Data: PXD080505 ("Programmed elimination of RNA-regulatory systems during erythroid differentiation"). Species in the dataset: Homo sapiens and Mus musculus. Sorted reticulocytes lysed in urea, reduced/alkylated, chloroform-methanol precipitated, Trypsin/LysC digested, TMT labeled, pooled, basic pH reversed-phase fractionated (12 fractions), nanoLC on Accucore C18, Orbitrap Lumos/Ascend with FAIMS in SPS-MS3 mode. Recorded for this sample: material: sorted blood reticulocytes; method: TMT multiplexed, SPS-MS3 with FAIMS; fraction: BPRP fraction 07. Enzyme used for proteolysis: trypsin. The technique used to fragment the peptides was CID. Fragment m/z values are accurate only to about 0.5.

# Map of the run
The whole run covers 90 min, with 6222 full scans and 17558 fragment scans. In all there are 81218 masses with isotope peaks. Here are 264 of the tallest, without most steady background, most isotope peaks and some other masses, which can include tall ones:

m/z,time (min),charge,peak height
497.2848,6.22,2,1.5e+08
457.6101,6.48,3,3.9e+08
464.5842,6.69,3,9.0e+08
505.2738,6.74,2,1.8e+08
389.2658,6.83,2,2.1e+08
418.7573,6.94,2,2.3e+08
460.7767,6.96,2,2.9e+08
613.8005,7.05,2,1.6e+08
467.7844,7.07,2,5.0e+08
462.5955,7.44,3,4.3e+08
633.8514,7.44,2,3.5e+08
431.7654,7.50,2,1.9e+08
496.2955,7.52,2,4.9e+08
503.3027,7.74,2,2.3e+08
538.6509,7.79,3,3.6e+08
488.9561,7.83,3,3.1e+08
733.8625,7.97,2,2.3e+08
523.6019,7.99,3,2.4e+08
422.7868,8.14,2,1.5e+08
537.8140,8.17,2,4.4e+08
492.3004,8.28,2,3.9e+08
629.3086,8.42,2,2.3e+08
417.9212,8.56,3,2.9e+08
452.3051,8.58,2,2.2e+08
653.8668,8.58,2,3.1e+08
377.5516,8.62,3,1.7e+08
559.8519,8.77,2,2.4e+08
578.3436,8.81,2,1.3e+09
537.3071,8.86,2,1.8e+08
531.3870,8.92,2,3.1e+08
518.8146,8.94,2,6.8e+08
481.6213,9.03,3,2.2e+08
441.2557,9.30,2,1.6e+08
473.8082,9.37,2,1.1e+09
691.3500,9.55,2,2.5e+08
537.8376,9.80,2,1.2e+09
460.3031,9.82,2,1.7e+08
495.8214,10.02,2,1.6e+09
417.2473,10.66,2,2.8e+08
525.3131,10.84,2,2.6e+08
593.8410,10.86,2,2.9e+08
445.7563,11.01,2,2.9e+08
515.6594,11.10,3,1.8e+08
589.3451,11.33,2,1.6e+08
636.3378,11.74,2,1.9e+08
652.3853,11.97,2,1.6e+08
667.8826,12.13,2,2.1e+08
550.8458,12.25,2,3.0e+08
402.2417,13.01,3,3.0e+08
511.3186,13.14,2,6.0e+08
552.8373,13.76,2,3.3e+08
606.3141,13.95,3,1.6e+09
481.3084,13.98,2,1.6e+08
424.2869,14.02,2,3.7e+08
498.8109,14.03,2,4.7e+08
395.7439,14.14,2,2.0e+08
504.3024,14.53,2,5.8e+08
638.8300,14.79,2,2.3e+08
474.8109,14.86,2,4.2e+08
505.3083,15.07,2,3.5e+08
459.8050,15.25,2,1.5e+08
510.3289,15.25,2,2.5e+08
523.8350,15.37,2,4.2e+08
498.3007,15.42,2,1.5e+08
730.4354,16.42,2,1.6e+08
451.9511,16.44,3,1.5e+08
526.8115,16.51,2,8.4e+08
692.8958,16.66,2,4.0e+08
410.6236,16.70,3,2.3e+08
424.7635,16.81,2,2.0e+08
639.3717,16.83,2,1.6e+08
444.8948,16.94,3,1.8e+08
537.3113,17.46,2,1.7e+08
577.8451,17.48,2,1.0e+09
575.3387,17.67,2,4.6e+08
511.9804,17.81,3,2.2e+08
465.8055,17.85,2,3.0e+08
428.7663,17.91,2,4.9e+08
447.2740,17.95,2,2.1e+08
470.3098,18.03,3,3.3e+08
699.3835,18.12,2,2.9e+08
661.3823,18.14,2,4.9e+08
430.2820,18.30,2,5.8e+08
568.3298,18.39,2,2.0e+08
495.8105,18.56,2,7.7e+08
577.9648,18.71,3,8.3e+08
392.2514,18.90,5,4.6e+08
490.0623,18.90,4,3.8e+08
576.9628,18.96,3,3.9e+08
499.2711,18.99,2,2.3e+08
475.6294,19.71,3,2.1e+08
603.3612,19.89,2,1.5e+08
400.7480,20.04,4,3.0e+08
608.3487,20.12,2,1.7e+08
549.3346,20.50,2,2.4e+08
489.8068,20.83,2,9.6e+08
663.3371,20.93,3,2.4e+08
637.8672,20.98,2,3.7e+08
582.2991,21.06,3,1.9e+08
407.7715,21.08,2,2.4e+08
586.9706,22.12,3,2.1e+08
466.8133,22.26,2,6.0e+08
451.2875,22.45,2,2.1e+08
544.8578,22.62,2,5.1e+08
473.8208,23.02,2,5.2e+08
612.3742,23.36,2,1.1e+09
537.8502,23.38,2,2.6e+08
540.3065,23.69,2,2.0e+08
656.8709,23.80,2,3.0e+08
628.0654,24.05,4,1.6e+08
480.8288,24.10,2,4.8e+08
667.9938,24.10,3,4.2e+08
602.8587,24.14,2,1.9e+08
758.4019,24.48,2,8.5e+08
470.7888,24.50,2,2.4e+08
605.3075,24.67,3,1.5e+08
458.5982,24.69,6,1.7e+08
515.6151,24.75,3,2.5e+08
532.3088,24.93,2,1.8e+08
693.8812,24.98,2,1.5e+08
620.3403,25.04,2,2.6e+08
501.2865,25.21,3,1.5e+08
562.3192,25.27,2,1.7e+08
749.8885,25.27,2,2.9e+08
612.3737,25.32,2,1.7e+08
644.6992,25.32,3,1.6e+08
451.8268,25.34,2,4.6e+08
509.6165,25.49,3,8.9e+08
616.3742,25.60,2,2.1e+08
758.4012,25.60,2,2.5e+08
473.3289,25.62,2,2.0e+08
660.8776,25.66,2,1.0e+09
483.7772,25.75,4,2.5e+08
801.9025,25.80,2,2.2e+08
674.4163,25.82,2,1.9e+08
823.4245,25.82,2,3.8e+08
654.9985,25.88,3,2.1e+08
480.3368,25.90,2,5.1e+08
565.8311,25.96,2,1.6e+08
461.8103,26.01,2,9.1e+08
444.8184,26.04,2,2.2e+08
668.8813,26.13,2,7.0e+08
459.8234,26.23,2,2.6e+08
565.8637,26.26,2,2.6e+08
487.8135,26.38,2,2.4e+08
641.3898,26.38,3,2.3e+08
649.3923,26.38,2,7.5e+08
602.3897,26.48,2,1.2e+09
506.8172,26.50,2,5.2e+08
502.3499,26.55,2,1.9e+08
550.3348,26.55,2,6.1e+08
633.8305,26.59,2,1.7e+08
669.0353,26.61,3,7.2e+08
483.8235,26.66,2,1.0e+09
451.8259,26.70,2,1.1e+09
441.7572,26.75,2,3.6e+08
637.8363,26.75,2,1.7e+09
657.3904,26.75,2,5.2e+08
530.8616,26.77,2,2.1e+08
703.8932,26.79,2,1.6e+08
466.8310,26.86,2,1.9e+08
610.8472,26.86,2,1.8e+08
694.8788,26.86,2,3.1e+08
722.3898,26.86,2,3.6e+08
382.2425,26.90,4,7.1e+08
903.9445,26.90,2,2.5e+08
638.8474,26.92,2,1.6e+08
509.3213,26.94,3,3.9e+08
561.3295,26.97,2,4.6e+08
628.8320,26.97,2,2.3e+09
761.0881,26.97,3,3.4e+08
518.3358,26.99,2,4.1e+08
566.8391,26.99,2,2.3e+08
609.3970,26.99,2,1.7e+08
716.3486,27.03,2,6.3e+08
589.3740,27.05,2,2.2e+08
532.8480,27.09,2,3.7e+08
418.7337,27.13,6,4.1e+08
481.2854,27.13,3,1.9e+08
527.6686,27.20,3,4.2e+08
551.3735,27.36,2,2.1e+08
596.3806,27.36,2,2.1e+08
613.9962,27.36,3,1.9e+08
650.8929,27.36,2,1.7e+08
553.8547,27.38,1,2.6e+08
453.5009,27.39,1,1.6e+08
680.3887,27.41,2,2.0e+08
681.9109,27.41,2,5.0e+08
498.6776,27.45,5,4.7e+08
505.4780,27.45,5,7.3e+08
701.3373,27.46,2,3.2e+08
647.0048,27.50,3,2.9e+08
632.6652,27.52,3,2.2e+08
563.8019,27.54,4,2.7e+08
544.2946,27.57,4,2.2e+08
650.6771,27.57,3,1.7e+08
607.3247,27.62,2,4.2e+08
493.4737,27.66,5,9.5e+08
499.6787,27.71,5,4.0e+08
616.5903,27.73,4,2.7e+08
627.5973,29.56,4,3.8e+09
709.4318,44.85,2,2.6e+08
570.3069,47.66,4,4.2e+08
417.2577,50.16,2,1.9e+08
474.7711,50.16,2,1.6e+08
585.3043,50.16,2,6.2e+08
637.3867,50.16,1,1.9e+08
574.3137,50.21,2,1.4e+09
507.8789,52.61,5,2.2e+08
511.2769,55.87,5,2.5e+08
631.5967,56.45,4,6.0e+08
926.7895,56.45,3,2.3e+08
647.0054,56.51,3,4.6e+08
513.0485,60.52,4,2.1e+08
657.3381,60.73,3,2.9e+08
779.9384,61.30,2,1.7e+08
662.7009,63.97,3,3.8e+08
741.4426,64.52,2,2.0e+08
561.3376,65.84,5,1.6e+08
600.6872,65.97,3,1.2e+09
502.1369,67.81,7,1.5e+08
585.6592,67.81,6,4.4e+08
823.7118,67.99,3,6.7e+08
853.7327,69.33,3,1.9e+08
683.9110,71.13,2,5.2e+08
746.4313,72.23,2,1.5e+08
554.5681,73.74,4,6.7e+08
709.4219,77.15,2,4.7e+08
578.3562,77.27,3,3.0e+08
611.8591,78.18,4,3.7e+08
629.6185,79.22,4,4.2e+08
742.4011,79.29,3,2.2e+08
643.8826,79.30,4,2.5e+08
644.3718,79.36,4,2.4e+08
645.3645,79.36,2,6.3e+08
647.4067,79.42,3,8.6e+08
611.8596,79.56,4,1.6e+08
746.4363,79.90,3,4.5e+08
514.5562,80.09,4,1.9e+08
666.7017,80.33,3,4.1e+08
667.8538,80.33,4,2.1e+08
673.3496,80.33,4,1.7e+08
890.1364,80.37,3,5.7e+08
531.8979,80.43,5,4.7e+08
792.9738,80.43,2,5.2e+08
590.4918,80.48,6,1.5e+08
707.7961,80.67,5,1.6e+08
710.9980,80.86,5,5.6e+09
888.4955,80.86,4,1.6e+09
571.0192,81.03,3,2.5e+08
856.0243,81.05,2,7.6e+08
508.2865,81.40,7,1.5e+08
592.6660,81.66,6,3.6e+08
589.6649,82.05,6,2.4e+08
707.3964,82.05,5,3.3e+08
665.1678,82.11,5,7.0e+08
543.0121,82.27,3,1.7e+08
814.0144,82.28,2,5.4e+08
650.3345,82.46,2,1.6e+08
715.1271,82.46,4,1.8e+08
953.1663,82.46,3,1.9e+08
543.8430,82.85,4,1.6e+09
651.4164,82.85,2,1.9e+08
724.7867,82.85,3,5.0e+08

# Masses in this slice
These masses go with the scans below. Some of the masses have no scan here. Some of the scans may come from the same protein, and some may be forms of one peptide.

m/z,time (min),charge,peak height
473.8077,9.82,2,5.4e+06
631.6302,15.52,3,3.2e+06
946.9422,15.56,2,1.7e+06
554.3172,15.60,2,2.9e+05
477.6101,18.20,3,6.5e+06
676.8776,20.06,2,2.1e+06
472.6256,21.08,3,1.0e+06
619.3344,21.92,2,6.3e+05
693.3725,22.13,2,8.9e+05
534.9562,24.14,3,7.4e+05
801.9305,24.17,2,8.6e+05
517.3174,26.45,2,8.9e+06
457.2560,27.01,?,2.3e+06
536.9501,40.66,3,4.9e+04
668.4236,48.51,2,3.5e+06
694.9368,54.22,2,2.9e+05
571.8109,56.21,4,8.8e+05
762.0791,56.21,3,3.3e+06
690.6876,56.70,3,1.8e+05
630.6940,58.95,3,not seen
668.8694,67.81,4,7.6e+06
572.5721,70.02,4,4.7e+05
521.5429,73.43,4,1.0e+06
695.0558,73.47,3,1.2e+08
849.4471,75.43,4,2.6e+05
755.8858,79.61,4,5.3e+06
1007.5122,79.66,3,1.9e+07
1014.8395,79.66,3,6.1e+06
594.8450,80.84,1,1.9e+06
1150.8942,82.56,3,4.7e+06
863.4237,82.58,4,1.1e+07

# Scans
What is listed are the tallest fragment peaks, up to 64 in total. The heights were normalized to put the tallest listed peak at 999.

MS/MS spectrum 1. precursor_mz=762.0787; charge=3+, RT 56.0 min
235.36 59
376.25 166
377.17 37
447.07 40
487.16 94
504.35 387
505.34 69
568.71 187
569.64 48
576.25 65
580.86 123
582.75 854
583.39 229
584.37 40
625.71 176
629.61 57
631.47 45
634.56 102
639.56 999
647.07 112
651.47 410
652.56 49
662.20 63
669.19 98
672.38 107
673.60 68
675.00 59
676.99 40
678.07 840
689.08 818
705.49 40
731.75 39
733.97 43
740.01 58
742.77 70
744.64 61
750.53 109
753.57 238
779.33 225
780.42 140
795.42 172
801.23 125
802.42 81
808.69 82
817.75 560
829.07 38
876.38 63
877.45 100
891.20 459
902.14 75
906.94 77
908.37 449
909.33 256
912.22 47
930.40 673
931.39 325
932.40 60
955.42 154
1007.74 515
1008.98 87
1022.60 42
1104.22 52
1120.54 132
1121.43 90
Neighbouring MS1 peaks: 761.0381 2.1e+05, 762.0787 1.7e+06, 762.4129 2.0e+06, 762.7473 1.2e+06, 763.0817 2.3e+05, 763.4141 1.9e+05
Candidate sequences:
#1 (+229.16)-ELAEEEPHLVEQFQK(+229.16) (very strong)
Protein: Peroxisomal biogenesis factor 19 (Pex19, Q8VCI5)
Ion assignments: 376.25 [y(1)], 504.35 [y(2)], 651.47 [y(3)], 779.33 [y(4)], 908.37 [y(5)], 1007.74 [y(6)], 1120.54 [y(7)], 629.61 [y(8)^2+], 678.07 [y(9)^2+], 906.94 [y(13)^2+], 672.38 [b(4)], 801.23 [b(5)], 930.40 [b(6)], 582.75 [b(8)^2+], 639.56 [b(9)^2+], 689.08 [b(10)^2+], 753.57 [b(11)^2+], 817.75 [b(12)^2+], 891.20 [b(13)^2+], 487.16 [y(2)-NH3], 377.17 [y(1) M+1], 652.56 [y(3) M+1], 780.42 [y(4) M+1], 802.42 [b(5) M+1], 909.33 [y(5) M+1], 931.39 [b(6) M+1], 1121.43 [y(7) M+1]

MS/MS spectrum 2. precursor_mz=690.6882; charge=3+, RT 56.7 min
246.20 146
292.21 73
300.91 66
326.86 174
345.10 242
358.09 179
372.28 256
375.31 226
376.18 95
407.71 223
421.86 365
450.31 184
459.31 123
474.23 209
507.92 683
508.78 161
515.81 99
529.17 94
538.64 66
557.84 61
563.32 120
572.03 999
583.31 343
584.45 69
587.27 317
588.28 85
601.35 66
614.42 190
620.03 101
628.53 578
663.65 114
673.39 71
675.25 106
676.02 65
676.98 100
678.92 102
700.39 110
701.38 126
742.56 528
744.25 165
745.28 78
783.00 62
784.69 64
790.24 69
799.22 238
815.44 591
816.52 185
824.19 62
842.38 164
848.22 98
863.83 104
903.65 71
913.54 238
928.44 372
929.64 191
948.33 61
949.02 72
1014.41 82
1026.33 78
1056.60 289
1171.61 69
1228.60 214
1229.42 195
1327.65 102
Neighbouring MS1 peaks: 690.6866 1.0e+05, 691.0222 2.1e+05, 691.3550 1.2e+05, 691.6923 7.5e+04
Candidate sequences:
#1 (+229.16)-DTHC(+57.02)VGDQLDILVEAR (very strong)
Protein: NXPE family member 4 (Nxpe4, Q52KP5)
Ion assignments: 246.20 [y(2)], 375.31 [y(3)], 474.23 [y(4)], 587.27 [y(5)], 700.39 [y(6)], 815.44 [y(7)], 928.44 [y(8)], 1056.60 [y(9)], 529.17 [y(9)^2+], 1171.61 [y(10)], 1228.60 [y(11)], 1327.65 [y(12)], 744.25 [y(13)^2+], 863.83 [y(15)^2+], 345.10 [b(1)], 583.31 [b(3)], 292.21 [b(3)^2+], 372.28 [b(4)^2+], 842.38 [b(5)], 421.86 [b(5)^2+], 450.31 [b(6)^2+], 1014.41 [b(7)], 507.92 [b(7)^2+], 572.03 [b(8)^2+], 628.53 [b(9)^2+], 742.56 [b(11)^2+], 799.22 [b(12)^2+], 948.33 [b(15)^2+], 358.09 [y(3)-NH3], 676.98 [b(10)-H2O^2+], 584.45 [b(3) M+1], 588.28 [y(5) M+1], 816.52 [y(7) M+1], 1229.42 [y(11) M+1]

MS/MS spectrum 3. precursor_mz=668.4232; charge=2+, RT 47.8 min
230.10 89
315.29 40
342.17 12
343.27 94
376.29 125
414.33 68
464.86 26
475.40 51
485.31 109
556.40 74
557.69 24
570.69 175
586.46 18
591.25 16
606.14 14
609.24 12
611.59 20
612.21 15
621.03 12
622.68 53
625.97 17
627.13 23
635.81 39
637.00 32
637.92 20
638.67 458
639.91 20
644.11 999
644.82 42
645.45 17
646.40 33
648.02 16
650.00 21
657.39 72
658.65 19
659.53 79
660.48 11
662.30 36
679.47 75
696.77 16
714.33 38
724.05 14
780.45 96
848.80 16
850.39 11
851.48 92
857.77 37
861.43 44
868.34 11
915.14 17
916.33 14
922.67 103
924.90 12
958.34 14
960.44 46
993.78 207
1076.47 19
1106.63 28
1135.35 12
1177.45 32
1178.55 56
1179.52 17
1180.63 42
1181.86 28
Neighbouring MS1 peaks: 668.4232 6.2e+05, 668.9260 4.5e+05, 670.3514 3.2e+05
Candidate sequences:
#1 (+229.16)-IAAATGFVK(+229.16) (very strong)
Protein: Alpha-synuclein (Snca, O55042)
Ion assignments: 376.29 [y(1)], 475.40 [y(2)], 679.47 [y(4)], 780.45 [y(5)], 851.48 [y(6)], 922.67 [y(7)], 993.78 [y(8)], 343.27 [b(1)], 414.33 [b(2)], 485.31 [b(3)], 556.40 [b(4)], 657.39 [b(5)], 714.33 [b(6)], 861.43 [b(7)], 960.44 [b(8)], 315.29 [a(1)], 659.53 [prec-H2O^2+]

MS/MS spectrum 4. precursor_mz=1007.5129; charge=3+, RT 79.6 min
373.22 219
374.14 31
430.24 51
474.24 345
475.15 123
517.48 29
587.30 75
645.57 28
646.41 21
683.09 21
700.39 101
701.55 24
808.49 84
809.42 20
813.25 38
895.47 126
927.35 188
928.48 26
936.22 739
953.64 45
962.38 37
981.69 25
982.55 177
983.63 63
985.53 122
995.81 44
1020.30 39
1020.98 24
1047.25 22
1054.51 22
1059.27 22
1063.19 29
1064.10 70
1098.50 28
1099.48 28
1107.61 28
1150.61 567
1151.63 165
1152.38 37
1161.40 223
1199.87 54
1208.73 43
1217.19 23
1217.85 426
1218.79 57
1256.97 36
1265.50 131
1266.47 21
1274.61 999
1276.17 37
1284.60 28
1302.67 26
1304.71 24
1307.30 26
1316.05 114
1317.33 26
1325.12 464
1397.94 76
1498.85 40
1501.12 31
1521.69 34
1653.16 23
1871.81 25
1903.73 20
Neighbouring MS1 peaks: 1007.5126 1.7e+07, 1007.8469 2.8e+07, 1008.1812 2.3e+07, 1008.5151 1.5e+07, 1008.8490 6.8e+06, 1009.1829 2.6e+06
Candidate sequences:
#1 (+229.16)-SSLQYSSPAPGGC(+57.02)GDQTLGDLLLTPTR (very strong)
Protein: Trifunctional purine biosynthetic protein adenosine-3 (Gart, Q64737)
Ion assignments: 373.22 [y(3)], 474.24 [y(4)], 587.30 [y(5)], 700.39 [y(6)], 985.53 [y(9)], 936.22 [y(18)^2+], 1020.30 [y(20)^2+], 808.49 [b(5)], 895.47 [b(6)], 982.55 [b(7)], 1150.61 [b(9)], 1304.71 [b(11)], 1521.69 [b(13)], 1161.40 [b(21)^2+], 1217.85 [b(22)^2+], 1274.61 [b(23)^2+], 1325.12 [b(24)^2+], 1054.51 [y(21)-H2O^2+], 1208.73 [b(22)-H2O^2+], 927.35 [y(18)-H2O^2+ or y(18)-NH3^2+], 1265.50 [b(23)-H2O^2+ or b(23)-NH3^2+], 1316.05 [b(24)-H2O^2+ or b(24)-NH3^2+], 374.14 [y(3) M+1], 475.15 [y(4) M+1], 701.55 [y(6) M+1], 809.42 [b(5) M+1], 983.63 [b(7) M+1], 1151.63 [b(9) M+1]

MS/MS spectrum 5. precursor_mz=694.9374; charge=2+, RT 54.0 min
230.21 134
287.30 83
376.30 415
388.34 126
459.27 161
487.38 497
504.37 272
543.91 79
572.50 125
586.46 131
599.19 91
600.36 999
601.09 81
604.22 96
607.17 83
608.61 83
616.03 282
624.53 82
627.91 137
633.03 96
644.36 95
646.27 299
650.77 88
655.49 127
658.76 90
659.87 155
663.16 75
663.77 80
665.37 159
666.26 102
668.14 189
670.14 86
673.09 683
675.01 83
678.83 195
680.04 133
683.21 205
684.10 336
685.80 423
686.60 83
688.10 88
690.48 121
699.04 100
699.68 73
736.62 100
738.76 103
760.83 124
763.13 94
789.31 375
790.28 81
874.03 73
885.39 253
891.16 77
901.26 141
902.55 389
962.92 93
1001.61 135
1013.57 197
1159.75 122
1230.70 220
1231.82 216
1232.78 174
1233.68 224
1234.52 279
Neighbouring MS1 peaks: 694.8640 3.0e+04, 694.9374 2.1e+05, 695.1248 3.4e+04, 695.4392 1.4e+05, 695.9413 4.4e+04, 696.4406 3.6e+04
Candidate sequences:
#1 (+229.16)-GTVLVWQK(+229.16) (very strong)
Protein: Probable tRNA(His) guanylyltransferase (Thg1l, Q9CY52)
Ion assignments: 376.30 [y(1)], 504.37 [y(2)], 690.48 [y(3)], 789.31 [y(4)], 902.55 [y(5)], 1001.61 [y(6)], 287.30 [b(1)], 388.34 [b(2)], 487.38 [b(3)], 600.36 [b(4)], 699.68 [b(5)], 885.39 [b(6)], 1013.57 [b(7)], 459.27 [a(3)], 685.80 [prec-H2O^2+], 790.28 [y(4) M+1]

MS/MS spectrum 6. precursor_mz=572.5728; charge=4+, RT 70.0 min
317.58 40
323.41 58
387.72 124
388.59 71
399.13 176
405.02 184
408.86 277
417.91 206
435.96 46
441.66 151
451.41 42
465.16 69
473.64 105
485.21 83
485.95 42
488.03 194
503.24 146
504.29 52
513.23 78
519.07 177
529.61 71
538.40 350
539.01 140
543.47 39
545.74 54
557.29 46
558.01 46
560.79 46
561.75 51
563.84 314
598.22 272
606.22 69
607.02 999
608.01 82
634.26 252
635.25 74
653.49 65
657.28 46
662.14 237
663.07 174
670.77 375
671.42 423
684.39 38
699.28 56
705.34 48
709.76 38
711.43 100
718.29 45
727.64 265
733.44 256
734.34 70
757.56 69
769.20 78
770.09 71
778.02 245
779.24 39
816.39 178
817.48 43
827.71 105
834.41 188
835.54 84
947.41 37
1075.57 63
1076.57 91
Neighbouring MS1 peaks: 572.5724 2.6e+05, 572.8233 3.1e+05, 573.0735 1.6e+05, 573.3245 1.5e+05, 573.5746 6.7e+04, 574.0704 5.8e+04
Candidate sequences:
#1 (+229.16)-C(+57.02)IMVTLQHTAEEIK(+229.16)R (very strong)
Protein: Exocyst complex component 2 (Exoc2, Q9D4H1)
Ion assignments: 387.72 [y(4)^2+], 488.03 [y(6)^2+], 405.02 [y(8)^3+], 670.77 [y(9)^2+], 727.64 [y(10)^2+], 778.02 [y(11)^2+], 519.07 [y(11)^3+], 827.71 [y(12)^2+], 503.24 [b(2)], 634.26 [b(3)], 733.44 [b(4)], 834.41 [b(5)], 417.91 [b(5)^2+], 947.41 [b(6)], 657.28 [b(9)^2+], 816.39 [b(5)-H2O], 606.22 [a(3)], 485.21 [b(2)-H2O or y(10)^3+], 538.40 [y(7)^2+ or b(7)^2+], 607.02 [y(8)^2+ or b(8)^2+], 504.29 [b(2) M+1], 635.25 [b(3) M+1], 734.34 [b(4) M+1], 817.48 [b(5)-H2O M+1], 835.54 [b(5) M+1]

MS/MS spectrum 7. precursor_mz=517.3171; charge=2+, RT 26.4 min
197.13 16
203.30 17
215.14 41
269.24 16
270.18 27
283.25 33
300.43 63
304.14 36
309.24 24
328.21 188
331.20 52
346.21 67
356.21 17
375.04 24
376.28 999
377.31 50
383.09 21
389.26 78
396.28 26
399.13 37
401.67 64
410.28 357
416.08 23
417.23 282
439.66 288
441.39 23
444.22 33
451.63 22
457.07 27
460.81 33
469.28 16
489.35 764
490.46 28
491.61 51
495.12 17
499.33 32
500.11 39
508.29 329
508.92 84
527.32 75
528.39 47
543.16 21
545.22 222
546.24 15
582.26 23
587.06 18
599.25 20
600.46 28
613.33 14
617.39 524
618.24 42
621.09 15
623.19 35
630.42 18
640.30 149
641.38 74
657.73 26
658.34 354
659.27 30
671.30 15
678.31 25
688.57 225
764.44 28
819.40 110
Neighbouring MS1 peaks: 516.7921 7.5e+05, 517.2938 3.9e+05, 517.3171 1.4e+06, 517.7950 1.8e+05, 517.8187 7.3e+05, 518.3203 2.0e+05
Candidate sequences:
#1 LTMAQLK(+229.16) (very strong)
Protein: Signal recognition particle subunit SRP72 (SRP72, O76094, Homo sapiens)
Ion assignments: 376.28 [y(1)], 489.35 [y(2)], 617.39 [y(3)], 688.57 [y(4)], 819.40 [y(5)], 410.28 [y(5)^2+], 460.81 [y(6)^2+], 215.14 [b(2)], 346.21 [b(3)], 417.23 [b(4)], 545.22 [b(5)], 658.34 [b(6)], 600.46 [y(3)-NH3], 197.13 [b(2)-H2O], 328.21 [b(3)-H2O], 399.13 [b(4)-H2O], 527.32 [b(5)-H2O], 640.30 [b(6)-H2O], 389.26 [a(4)], 508.29 [prec-H2O^2+], 377.31 [y(1) M+1], 490.46 [y(2) M+1], 546.24 [b(5) M+1], 618.24 [y(3) M+1], 659.27 [b(6) M+1]

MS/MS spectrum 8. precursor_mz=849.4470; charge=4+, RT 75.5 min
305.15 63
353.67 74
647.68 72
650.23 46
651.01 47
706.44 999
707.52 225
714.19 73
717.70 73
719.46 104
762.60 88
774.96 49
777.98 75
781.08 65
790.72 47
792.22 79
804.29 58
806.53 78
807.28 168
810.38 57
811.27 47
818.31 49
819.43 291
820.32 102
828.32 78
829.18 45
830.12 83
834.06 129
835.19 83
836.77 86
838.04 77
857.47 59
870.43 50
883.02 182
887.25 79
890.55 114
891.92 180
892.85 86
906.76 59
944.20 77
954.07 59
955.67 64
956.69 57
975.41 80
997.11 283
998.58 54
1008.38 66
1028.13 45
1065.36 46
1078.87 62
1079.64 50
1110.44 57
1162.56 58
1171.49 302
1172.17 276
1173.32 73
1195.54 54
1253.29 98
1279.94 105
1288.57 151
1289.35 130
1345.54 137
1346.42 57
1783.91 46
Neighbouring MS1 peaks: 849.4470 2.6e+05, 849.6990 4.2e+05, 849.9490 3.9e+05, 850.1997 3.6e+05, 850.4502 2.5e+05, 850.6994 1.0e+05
Candidate sequences:
#1 (+229.16)-T(-18.01)TGIVMDSGDGVTHTVPIYEGYALPHAILR (very weak)
#2 (+229.16)-TT(-18.01)GIVMDSGDGVTHTVPIYEGYALPHAILR (very weak)
#3 (+229.16)-TTGIVMDS(-18.01)GDGVTHTVPIYEGYALPHAILR (very weak)
#4 (+229.16)-TTGIVMD(-18.01)SGDGVTHTVPIYEGYALPHAILR (very weak)
Protein: Actin, cytoplasmic 2 (Actg1, P63260) (or a close relative), if the peptide is right
Ion assignments (best match): 305.15 [y(5)^2+], 706.44 [y(6)], 353.67 [y(6)^2+], 819.43 [y(7)], 890.55 [y(8)], 807.28 [y(14)^2+], 774.96 [y(21)^3+], 891.92 [b(16)^2+], 997.11 [b(18)^2+], 1078.87 [b(19)^2+], 1171.49 [b(21)^2+], 1253.29 [b(22)^2+], 1288.57 [b(23)^2+], 1345.54 [b(24)^2+], 998.58 [b(8)-H2O], 883.02 [b(16)-H2O^2+], 1162.56 [b(21)-H2O^2+], 1279.94 [b(23)-H2O^2+], 707.52 [y(6) M+1], 820.32 [y(7) M+1]

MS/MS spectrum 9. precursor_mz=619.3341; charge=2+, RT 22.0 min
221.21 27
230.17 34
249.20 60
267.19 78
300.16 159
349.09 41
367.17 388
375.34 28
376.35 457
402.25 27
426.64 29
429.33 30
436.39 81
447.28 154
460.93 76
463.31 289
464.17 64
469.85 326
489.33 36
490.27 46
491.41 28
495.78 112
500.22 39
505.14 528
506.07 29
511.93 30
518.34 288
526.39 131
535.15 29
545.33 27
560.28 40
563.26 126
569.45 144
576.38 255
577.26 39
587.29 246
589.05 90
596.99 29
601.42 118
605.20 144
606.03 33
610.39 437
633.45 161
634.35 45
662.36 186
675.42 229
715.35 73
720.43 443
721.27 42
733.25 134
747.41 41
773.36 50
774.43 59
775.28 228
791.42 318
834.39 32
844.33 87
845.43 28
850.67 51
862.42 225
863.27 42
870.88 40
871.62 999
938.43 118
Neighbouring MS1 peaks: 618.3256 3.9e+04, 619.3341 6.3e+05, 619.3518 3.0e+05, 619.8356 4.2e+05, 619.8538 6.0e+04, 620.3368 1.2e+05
Candidate sequences:
#1 DALFASQEK(+229.16) (very strong)
Protein: Peroxisomal biogenesis factor 19 (Pex19, Q8VCI5)
Ion assignments: 376.35 [y(1)], 505.14 [y(2)], 633.45 [y(3)], 720.43 [y(4)], 791.42 [y(5)], 938.43 [y(6)], 469.85 [y(6)^2+], 526.39 [y(7)^2+], 300.16 [b(3)], 447.28 [b(4)], 518.34 [b(5)], 605.20 [b(6)], 733.25 [b(7)], 862.42 [b(8)], 773.36 [y(5)-H2O], 774.43 [y(5)-NH3], 429.33 [b(4)-H2O], 500.22 [b(5)-H2O], 587.29 [b(6)-H2O], 715.35 [b(7)-H2O], 844.33 [b(8)-H2O], 490.27 [a(5)], 834.39 [a(8)], 610.39 [prec-H2O^2+], 506.07 [y(2) M+1], 606.03 [b(6) M+1], 634.35 [y(3) M+1], 721.27 [y(4) M+1], 863.27 [b(8) M+1]

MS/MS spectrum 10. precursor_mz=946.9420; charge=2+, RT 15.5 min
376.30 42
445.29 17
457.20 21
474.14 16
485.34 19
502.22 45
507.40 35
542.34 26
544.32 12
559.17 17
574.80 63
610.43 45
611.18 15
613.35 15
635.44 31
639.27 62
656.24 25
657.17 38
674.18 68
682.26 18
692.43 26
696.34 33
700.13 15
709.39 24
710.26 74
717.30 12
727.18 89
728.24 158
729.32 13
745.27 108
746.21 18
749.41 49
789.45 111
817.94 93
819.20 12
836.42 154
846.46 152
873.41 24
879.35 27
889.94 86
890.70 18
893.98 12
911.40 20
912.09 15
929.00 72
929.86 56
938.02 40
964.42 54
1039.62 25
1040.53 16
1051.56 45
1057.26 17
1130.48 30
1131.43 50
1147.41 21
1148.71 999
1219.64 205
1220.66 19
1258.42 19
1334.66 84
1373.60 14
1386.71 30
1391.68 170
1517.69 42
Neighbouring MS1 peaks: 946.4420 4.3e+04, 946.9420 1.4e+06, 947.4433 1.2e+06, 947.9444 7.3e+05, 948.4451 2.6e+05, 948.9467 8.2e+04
Candidate sequences:
#1 NSGGWGDAPSQSNQMK(+229.16) (very strong)
Protein: Trinucleotide repeat-containing gene 6B protein (Tnrc6b, Q8BKI2)
Ion assignments: 376.30 [y(1)], 507.40 [y(2)], 635.44 [y(3)], 749.41 [y(4)], 836.42 [y(5)], 964.42 [y(6)], 1051.56 [y(7)], 1148.71 [y(8)], 574.80 [y(8)^2+], 1219.64 [y(9)], 610.43 [y(9)^2+], 1334.66 [y(10)], 1391.68 [y(11)], 696.34 [y(11)^2+], 789.45 [y(12)^2+], 817.94 [y(13)^2+], 846.46 [y(14)^2+], 889.94 [y(15)^2+], 502.22 [b(5)], 674.18 [b(7)], 745.27 [b(8)], 1386.71 [b(14)], 1517.69 [b(15)], 542.34 [b(6)-NH3], 656.24 [b(7)-H2O], 657.17 [b(7)-NH3], 727.18 [b(8)-H2O], 728.24 [b(8)-NH3], 911.40 [b(10)-H2O], 938.02 [prec-H2O^2+], 729.32 [b(8)-NH3 M+1], 746.21 [b(8) M+1], 1220.66 [y(9) M+1]

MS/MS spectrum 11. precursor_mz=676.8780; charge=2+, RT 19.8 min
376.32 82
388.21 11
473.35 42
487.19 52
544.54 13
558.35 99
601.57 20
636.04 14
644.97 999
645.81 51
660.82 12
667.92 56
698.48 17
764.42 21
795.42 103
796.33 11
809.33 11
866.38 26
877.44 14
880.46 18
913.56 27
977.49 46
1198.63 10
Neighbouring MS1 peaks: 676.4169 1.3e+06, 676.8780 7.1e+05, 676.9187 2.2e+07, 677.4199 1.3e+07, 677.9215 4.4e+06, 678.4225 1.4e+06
Candidate sequences: no peptide assigned

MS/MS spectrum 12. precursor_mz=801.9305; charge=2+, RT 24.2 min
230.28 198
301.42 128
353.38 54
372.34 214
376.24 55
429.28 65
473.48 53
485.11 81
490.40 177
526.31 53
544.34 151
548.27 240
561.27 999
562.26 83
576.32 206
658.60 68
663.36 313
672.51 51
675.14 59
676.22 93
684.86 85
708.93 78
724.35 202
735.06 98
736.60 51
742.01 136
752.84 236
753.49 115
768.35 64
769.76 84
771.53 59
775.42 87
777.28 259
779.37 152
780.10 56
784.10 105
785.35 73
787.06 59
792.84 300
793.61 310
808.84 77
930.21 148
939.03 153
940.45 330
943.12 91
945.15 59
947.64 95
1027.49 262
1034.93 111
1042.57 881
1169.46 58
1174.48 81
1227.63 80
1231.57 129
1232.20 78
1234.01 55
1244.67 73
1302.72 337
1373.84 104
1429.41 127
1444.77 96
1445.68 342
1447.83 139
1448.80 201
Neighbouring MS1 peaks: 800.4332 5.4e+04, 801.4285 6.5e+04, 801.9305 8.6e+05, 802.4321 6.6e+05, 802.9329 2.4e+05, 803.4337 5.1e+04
Candidate sequences:
#1 (+229.16)-AAGFSYTDANK(+229.16) (very strong)
Protein: Cytochrome c, somatic (Cycs, P62897)
Ion assignments: 376.24 [y(1)], 490.40 [y(2)], 561.27 [y(3)], 676.22 [y(4)], 777.28 [y(5)], 940.45 [y(6)], 1027.49 [y(7)], 1174.48 [y(8)], 1231.57 [y(9)], 1302.72 [y(10)], 301.42 [b(1)], 372.34 [b(2)], 429.28 [b(3)], 576.32 [b(4)], 663.36 [b(5)], 1042.57 [b(8)], 1227.63 [b(10)], 544.34 [y(3)-NH3], 548.27 [a(4)], 792.84 [prec-H2O^2+], 562.26 [y(3) M+1]

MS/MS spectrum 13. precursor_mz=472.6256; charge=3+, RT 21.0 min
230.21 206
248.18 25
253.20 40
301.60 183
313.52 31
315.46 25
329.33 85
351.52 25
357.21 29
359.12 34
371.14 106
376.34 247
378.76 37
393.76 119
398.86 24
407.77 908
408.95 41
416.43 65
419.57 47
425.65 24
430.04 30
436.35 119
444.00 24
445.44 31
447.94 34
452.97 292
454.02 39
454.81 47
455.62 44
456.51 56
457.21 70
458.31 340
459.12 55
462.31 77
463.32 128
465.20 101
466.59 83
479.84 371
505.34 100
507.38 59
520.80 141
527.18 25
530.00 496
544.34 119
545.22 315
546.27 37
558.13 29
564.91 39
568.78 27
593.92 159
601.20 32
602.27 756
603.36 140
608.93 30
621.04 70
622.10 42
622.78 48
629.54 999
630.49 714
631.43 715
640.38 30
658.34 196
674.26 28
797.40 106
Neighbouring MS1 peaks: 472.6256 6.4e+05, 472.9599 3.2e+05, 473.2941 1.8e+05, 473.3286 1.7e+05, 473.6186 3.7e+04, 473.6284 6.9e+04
Candidate sequences:
#1 (+229.16)-VESLRPEK(+229.16) (strong)
Protein: STE20-related kinase adapter protein beta (Stradb, Q8K4T3)
Ion assignments: 376.34 [y(1)], 505.34 [y(2)], 602.27 [y(3)], 301.60 [y(3)^2+], 436.35 [y(5)^2+], 479.84 [y(6)^2+], 544.34 [y(7)^2+], 329.33 [b(1)], 458.31 [b(2)], 545.22 [b(3)], 658.34 [b(4)], 407.77 [b(5)^2+], 520.80 [b(7)^2+], 466.59 [prec-H2O^3+], 459.12 [b(2) M+1], 546.27 [b(3) M+1], 603.36 [y(3) M+1]

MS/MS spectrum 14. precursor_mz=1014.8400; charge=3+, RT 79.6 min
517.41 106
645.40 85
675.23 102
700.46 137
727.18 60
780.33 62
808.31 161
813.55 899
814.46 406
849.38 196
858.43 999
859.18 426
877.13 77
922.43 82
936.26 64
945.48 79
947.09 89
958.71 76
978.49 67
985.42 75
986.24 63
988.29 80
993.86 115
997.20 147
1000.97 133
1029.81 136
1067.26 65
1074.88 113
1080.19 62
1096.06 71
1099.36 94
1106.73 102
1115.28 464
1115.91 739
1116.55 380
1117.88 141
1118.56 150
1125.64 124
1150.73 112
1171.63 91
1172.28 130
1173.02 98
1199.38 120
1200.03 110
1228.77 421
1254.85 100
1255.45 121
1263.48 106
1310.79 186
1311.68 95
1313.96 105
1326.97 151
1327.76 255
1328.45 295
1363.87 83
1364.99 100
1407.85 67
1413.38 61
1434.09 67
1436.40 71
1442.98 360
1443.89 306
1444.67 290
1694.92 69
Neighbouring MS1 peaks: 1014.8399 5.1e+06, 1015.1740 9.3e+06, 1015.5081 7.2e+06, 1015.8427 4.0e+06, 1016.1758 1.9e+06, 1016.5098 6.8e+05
Candidate sequences: unidentified

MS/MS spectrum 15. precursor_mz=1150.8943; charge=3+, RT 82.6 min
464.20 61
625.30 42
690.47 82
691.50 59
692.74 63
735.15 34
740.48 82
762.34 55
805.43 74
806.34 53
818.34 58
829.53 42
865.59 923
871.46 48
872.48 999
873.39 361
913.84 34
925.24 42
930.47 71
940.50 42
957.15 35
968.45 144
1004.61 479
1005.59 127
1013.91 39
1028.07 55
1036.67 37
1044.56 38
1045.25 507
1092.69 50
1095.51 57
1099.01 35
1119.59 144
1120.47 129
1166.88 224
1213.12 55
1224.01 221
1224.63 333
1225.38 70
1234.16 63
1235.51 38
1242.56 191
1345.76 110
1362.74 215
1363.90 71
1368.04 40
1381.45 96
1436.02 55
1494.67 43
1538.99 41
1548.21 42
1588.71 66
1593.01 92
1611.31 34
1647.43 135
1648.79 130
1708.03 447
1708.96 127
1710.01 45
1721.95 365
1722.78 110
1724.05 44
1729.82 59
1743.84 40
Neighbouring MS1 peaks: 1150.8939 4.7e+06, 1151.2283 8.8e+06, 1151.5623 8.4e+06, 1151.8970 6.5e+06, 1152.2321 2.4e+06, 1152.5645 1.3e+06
Candidate sequences:
#1 (+229.16)-SFVQNYPVVSIEDPFDQDDWGAWQK(+229.16), carrying a sodium ion in place of a proton (+21.982 Da) at an undetermined site (strong)
Protein: Alpha-enolase (Eno1, P17182)
Ion assignments: 690.47 [y(3)], 1004.61 [y(6)], 1119.59 [y(7)], 1362.74 [y(9)], 1721.95 [y(12)], 1242.56 [y(19)^2+], 464.20 [b(2)], 805.43 [b(5)], 968.45 [b(6)], 1593.01 [b(12)], 1729.82 [b(13)], 865.59 [b(13)^2+], 1045.25 [b(16)^2+], 1166.88 [b(18)^2+], 1224.01 [b(19)^2+], 1381.45 [b(22)^2+], 1345.76 [b(21)^2+ or y(9)-NH3], 1005.59 [y(6) M+1], 1120.47 [y(7) M+1], 1363.90 [y(9) M+1], 1722.78 [y(12) M+1]

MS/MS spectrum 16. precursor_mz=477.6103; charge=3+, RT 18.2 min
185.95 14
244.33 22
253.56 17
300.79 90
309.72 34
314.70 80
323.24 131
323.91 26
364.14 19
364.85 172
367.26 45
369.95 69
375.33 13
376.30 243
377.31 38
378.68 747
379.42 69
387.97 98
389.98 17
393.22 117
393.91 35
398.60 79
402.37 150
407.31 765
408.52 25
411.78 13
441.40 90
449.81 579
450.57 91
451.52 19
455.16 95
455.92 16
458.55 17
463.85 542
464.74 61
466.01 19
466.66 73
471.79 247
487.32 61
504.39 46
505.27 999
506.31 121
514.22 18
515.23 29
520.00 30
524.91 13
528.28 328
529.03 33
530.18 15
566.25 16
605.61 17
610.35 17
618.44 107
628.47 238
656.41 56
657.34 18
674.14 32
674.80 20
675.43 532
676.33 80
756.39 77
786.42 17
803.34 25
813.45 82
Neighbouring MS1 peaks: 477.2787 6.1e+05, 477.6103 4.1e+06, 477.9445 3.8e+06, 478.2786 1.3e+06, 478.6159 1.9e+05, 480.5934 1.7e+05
Candidate sequences:
#1 (+229.16)-HNFQGIEK(+229.16) (very strong)
Protein: Exocyst complex component 2 (Exoc2, Q9D4H1)
Ion assignments: 376.30 [y(1)], 505.27 [y(2)], 618.44 [y(3)], 309.72 [y(3)^2+], 675.43 [y(4)], 402.37 [y(5)^2+], 367.26 [b(1)], 628.47 [b(3)], 314.70 [b(3)^2+], 756.39 [b(4)], 378.68 [b(4)^2+], 813.45 [b(5)], 407.31 [b(5)^2+], 463.85 [b(6)^2+], 528.28 [b(7)^2+], 487.32 [y(2)-H2O], 393.22 [y(5)-H2O^2+], 471.79 [prec-H2O^3+], 377.31 [y(1) M+1], 506.31 [y(2) M+1], 676.33 [y(4) M+1]

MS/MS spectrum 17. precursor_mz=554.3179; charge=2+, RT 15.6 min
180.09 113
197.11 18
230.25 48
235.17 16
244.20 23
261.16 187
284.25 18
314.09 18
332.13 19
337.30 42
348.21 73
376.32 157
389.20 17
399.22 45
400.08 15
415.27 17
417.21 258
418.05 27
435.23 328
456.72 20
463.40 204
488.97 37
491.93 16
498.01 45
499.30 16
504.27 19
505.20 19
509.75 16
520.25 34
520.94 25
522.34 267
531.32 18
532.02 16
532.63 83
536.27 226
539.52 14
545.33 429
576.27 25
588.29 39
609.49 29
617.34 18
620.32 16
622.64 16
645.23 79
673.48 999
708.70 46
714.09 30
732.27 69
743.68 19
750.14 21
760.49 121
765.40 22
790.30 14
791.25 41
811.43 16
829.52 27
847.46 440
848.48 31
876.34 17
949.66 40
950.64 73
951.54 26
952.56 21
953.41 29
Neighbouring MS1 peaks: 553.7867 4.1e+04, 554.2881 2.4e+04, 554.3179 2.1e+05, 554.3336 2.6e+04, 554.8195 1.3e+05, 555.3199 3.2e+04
Candidate sequences:
#1 IM(+15.99)SSPLSK(+229.16) (very strong)
Protein: Large ribosomal subunit protein uL24 (Rpl26, P61255) (or a close relative)
Ion assignments: 376.32 [y(1)], 463.40 [y(2)], 673.48 [y(4)], 337.30 [y(4)^2+], 760.49 [y(5)], 847.46 [y(6)], 498.01 [y(7)^2+], 261.16 [b(2)], 348.21 [b(3)], 435.23 [b(4)], 645.23 [b(6)], 732.27 [b(7)], 829.52 [y(6)-H2O], 417.21 [b(4)-H2O], 545.33 [prec-H2O^2+], 418.05 [b(4)-H2O M+1], 848.48 [y(6) M+1]

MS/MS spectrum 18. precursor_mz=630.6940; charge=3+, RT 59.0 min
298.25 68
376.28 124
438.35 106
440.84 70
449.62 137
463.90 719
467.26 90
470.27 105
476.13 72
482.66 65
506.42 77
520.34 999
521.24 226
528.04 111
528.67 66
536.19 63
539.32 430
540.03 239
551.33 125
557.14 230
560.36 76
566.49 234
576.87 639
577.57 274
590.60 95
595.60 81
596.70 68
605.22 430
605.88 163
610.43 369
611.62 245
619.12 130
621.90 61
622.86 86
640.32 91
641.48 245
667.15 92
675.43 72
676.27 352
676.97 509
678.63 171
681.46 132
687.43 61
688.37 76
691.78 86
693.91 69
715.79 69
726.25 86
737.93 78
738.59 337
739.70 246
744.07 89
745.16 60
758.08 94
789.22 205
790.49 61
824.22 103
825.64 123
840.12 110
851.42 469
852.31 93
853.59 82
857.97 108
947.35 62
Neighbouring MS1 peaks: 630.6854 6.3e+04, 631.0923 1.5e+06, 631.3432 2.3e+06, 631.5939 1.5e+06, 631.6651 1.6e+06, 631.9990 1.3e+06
Candidate sequences:
#1 (+229.16)-AGGTLC(+57.02)HILGAAYK(+229.16) (very strong)
Protein: SWI/SNF complex subunit SMARCC1 (Smarcc1, P97496)
Ion assignments: 376.28 [y(1)], 539.32 [y(2)], 610.43 [y(3)], 681.46 [y(4)], 851.42 [y(6)], 551.33 [y(8)^2+], 463.90 [b(7)^2+], 520.34 [b(8)^2+], 576.87 [b(9)^2+], 605.22 [b(10)^2+], 676.27 [b(12)^2+], 738.59 [y(5) or y(11)^2+], 758.08 [b(13)^2+ or y(12)-H2O^2+], 852.31 [y(6) M+1]

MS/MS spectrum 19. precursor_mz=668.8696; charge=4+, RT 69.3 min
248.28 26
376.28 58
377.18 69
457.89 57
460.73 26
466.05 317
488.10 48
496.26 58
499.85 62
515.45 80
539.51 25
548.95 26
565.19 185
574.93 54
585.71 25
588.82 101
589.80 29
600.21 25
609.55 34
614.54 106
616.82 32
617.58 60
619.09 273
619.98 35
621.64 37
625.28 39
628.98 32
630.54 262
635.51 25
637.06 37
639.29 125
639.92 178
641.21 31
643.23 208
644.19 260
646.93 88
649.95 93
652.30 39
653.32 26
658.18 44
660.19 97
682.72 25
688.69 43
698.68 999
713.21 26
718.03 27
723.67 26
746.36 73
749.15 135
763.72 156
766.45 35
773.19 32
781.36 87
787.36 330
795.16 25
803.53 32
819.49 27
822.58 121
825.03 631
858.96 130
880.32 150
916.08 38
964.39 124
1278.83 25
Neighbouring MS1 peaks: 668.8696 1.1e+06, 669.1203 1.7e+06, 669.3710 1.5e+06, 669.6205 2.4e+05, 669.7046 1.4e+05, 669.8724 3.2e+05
Candidate sequences: not identified

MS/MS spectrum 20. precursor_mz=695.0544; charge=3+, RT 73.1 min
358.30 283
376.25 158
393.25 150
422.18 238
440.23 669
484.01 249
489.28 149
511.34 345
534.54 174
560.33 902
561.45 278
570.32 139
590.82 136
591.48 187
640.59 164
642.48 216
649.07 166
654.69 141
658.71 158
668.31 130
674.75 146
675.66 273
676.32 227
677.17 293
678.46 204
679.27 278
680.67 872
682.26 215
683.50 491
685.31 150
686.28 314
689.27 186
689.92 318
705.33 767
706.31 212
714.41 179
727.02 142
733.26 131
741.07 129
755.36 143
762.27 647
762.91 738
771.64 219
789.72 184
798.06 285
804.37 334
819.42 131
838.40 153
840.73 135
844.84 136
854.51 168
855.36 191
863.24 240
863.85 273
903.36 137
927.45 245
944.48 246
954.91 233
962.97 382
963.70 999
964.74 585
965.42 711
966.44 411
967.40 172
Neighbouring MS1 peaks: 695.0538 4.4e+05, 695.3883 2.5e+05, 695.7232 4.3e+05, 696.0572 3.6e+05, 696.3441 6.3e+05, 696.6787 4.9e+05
Candidate sequences:
#1 (+229.16)-QMTDVVLTPATDALK(+229.16) and a sodium ion in place of a proton (+21.982 Da), position not fixed by the fragments (strong)
Protein: Nuclear pore complex protein Nup93 (Nup93, Q8BJ71)
Ion assignments: 376.25 [y(1)], 489.28 [y(2)], 560.33 [y(3)], 484.01 [y(7)^2+], 534.54 [y(8)^2+], 590.82 [y(9)^2+], 640.59 [y(10)^2+], 689.92 [y(11)^2+], 705.33 [b(4)], 804.37 [b(5)], 903.36 [b(6)], 762.27 [b(12)^2+], 798.06 [y(13)^2+ or b(13)^2+], 854.51 [b(14)^2+ or y(14)-H2O^2+], 561.45 [y(3) M+1], 706.31 [b(4) M+1]

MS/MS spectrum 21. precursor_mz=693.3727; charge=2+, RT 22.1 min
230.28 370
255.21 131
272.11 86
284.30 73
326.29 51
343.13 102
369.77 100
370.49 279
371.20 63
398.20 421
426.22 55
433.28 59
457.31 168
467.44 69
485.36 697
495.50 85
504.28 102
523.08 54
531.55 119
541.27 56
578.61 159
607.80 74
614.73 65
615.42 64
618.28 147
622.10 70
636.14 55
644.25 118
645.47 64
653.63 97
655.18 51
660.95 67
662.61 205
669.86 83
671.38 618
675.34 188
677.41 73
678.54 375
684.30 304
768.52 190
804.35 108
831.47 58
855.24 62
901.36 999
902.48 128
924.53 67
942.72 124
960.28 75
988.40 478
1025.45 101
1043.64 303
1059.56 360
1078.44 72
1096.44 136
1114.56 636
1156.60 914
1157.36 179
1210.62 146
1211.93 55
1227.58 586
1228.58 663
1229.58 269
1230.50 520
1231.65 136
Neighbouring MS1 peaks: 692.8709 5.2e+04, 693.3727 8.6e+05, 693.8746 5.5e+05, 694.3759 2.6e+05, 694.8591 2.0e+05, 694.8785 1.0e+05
Candidate sequences:
#1 (+229.16)-PASPWSSTAPR (very strong)
Protein: Trinucleotide repeat-containing gene 6B protein (Tnrc6b, Q8BKI2)
Ion assignments: 272.11 [y(2)], 343.13 [y(3)], 618.28 [y(6)], 804.35 [y(7)], 901.36 [y(8)], 988.40 [y(9)], 1059.56 [y(10)], 398.20 [b(2)], 485.36 [b(3)], 768.52 [b(5)], 942.72 [b(7)], 1043.64 [b(8)], 1114.56 [b(9)], 255.21 [y(2)-NH3], 326.29 [y(3)-NH3], 426.22 [y(4)-H2O], 467.44 [b(3)-H2O], 924.53 [b(7)-H2O], 1025.45 [b(8)-H2O], 1096.44 [b(9)-H2O], 457.31 [a(3)], 684.30 [prec-H2O^2+], 902.48 [y(8) M+1]

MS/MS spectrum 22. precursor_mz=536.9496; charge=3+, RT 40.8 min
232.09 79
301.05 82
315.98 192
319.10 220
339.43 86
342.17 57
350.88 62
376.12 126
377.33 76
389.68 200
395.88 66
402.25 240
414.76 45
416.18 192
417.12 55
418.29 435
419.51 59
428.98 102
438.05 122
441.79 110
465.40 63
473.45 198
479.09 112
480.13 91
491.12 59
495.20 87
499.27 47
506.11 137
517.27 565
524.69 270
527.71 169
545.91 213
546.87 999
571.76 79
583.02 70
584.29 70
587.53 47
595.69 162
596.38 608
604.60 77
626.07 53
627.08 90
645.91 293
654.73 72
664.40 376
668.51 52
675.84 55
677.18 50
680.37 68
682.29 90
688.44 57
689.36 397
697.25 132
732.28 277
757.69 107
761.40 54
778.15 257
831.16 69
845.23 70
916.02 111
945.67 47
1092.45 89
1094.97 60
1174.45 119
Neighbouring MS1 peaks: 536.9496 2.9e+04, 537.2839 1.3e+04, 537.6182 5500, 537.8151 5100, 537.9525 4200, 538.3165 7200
Candidate sequences:
#1 (+229.16)-MENAGVNFVVSGR (very strong)
Protein: Trinucleotide repeat-containing gene 6B protein (Tnrc6b, Q8BKI2)
Ion assignments: 232.09 [y(2)], 319.10 [y(3)], 418.29 [y(4)], 517.27 [y(5)], 664.40 [y(6)], 389.68 [y(7)^2+], 732.28 [b(5)], 416.18 [b(6)^2+], 473.45 [b(7)^2+], 1092.45 [b(8)], 546.87 [b(8)^2+], 596.38 [b(9)^2+], 645.91 [b(10)^2+], 689.36 [b(11)^2+], 301.05 [y(3)-H2O], 499.27 [y(5)-H2O], 680.37 [b(11)-H2O^2+]

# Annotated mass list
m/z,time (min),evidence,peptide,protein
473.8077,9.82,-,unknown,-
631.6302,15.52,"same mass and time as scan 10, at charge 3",NSGGWGDAPSQSNQMK(+229.16),Tnrc6b
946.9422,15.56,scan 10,NSGGWGDAPSQSNQMK(+229.16),Tnrc6b
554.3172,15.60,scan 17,IM(+15.99)SSPLSK(+229.16),Rpl26 (or a close relative)
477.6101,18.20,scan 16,(+229.16)-HNFQGIEK(+229.16),Exoc2
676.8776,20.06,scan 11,unknown,-
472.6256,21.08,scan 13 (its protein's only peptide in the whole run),(+229.16)-VESLRPEK(+229.16),Stradb (rests on one peptide)
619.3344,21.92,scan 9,DALFASQEK(+229.16),Pex19
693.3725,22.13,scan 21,(+229.16)-PASPWSSTAPR,Tnrc6b
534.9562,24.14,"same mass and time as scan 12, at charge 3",(+229.16)-AAGFSYTDANK(+229.16),Cycs
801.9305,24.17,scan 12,(+229.16)-AAGFSYTDANK(+229.16),Cycs
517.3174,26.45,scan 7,LTMAQLK(+229.16),SRP72
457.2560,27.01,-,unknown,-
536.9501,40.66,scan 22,(+229.16)-MENAGVNFVVSGR,Tnrc6b
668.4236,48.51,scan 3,(+229.16)-IAAATGFVK(+229.16),Snca
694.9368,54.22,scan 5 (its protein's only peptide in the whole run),(+229.16)-GTVLVWQK(+229.16),Thg1l (rests on one peptide)
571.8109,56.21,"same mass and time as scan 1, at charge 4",(+229.16)-ELAEEEPHLVEQFQK(+229.16),Pex19
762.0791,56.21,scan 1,(+229.16)-ELAEEEPHLVEQFQK(+229.16),Pex19
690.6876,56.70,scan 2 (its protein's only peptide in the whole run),(+229.16)-DTHC(+57.02)VGDQLDILVEAR,Nxpe4 (rests on one peptide)
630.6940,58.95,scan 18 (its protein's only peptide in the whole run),(+229.16)-AGGTLC(+57.02)HILGAAYK(+229.16),Smarcc1 (rests on one peptide)
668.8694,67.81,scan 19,unknown,-
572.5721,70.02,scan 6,(+229.16)-C(+57.02)IMVTLQHTAEEIK(+229.16)R,Exoc2
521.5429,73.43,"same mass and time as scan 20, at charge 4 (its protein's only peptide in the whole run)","(+229.16)-QMTDVVLTPATDALK(+229.16) plus a sodium ion in place of a proton (+21.982 Da), site not determined",Nup93 (rests on one peptide)
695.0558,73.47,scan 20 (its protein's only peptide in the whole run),(+229.16)-QMTDVVLTPATDALK(+229.16) with a sodium ion in place of a proton (+21.982 Da) (unlocalised),Nup93 (rests on one peptide)
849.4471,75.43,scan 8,(+229.16)-T(-18.01)TGIVMDSGDGVTHTVPIYEGYALPHAILR (only a guess),"Actg1 (or a close relative), if the peptide is right"
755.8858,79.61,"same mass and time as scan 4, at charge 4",(+229.16)-SSLQYSSPAPGGC(+57.02)GDQTLGDLLLTPTR,Gart
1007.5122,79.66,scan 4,(+229.16)-SSLQYSSPAPGGC(+57.02)GDQTLGDLLLTPTR,Gart
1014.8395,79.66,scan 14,unknown,-
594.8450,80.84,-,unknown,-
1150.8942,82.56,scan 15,"(+229.16)-SFVQNYPVVSIEDPFDQDDWGAWQK(+229.16) and a sodium ion in place of a proton (+21.982 Da), position not fixed by the fragments",Eno1
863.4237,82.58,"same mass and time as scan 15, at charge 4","(+229.16)-SFVQNYPVVSIEDPFDQDDWGAWQK(+229.16), carrying a sodium ion in place of a proton (+21.982 Da) at an undetermined site",Eno1

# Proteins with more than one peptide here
- Scans 1 and 9: 2 peptides of Peroxisomal biogenesis factor 19 (Pex19, Q8VCI5). These scans cover residues 61-69 and 93-107 of its 299 residues.
- Scans 6 and 16: 2 peptides of Exocyst complex component 2 (Exoc2, Q9D4H1). These scans cover residues 586-600 and 736-743 of its 924 residues.
- Scans 10, 21 and 22: 3 peptides of Trinucleotide repeat-containing gene 6B protein (Tnrc6b, Q8BKI2). These scans cover residues 387-399, 699-714 and 1587-1597 of its 1810 residues.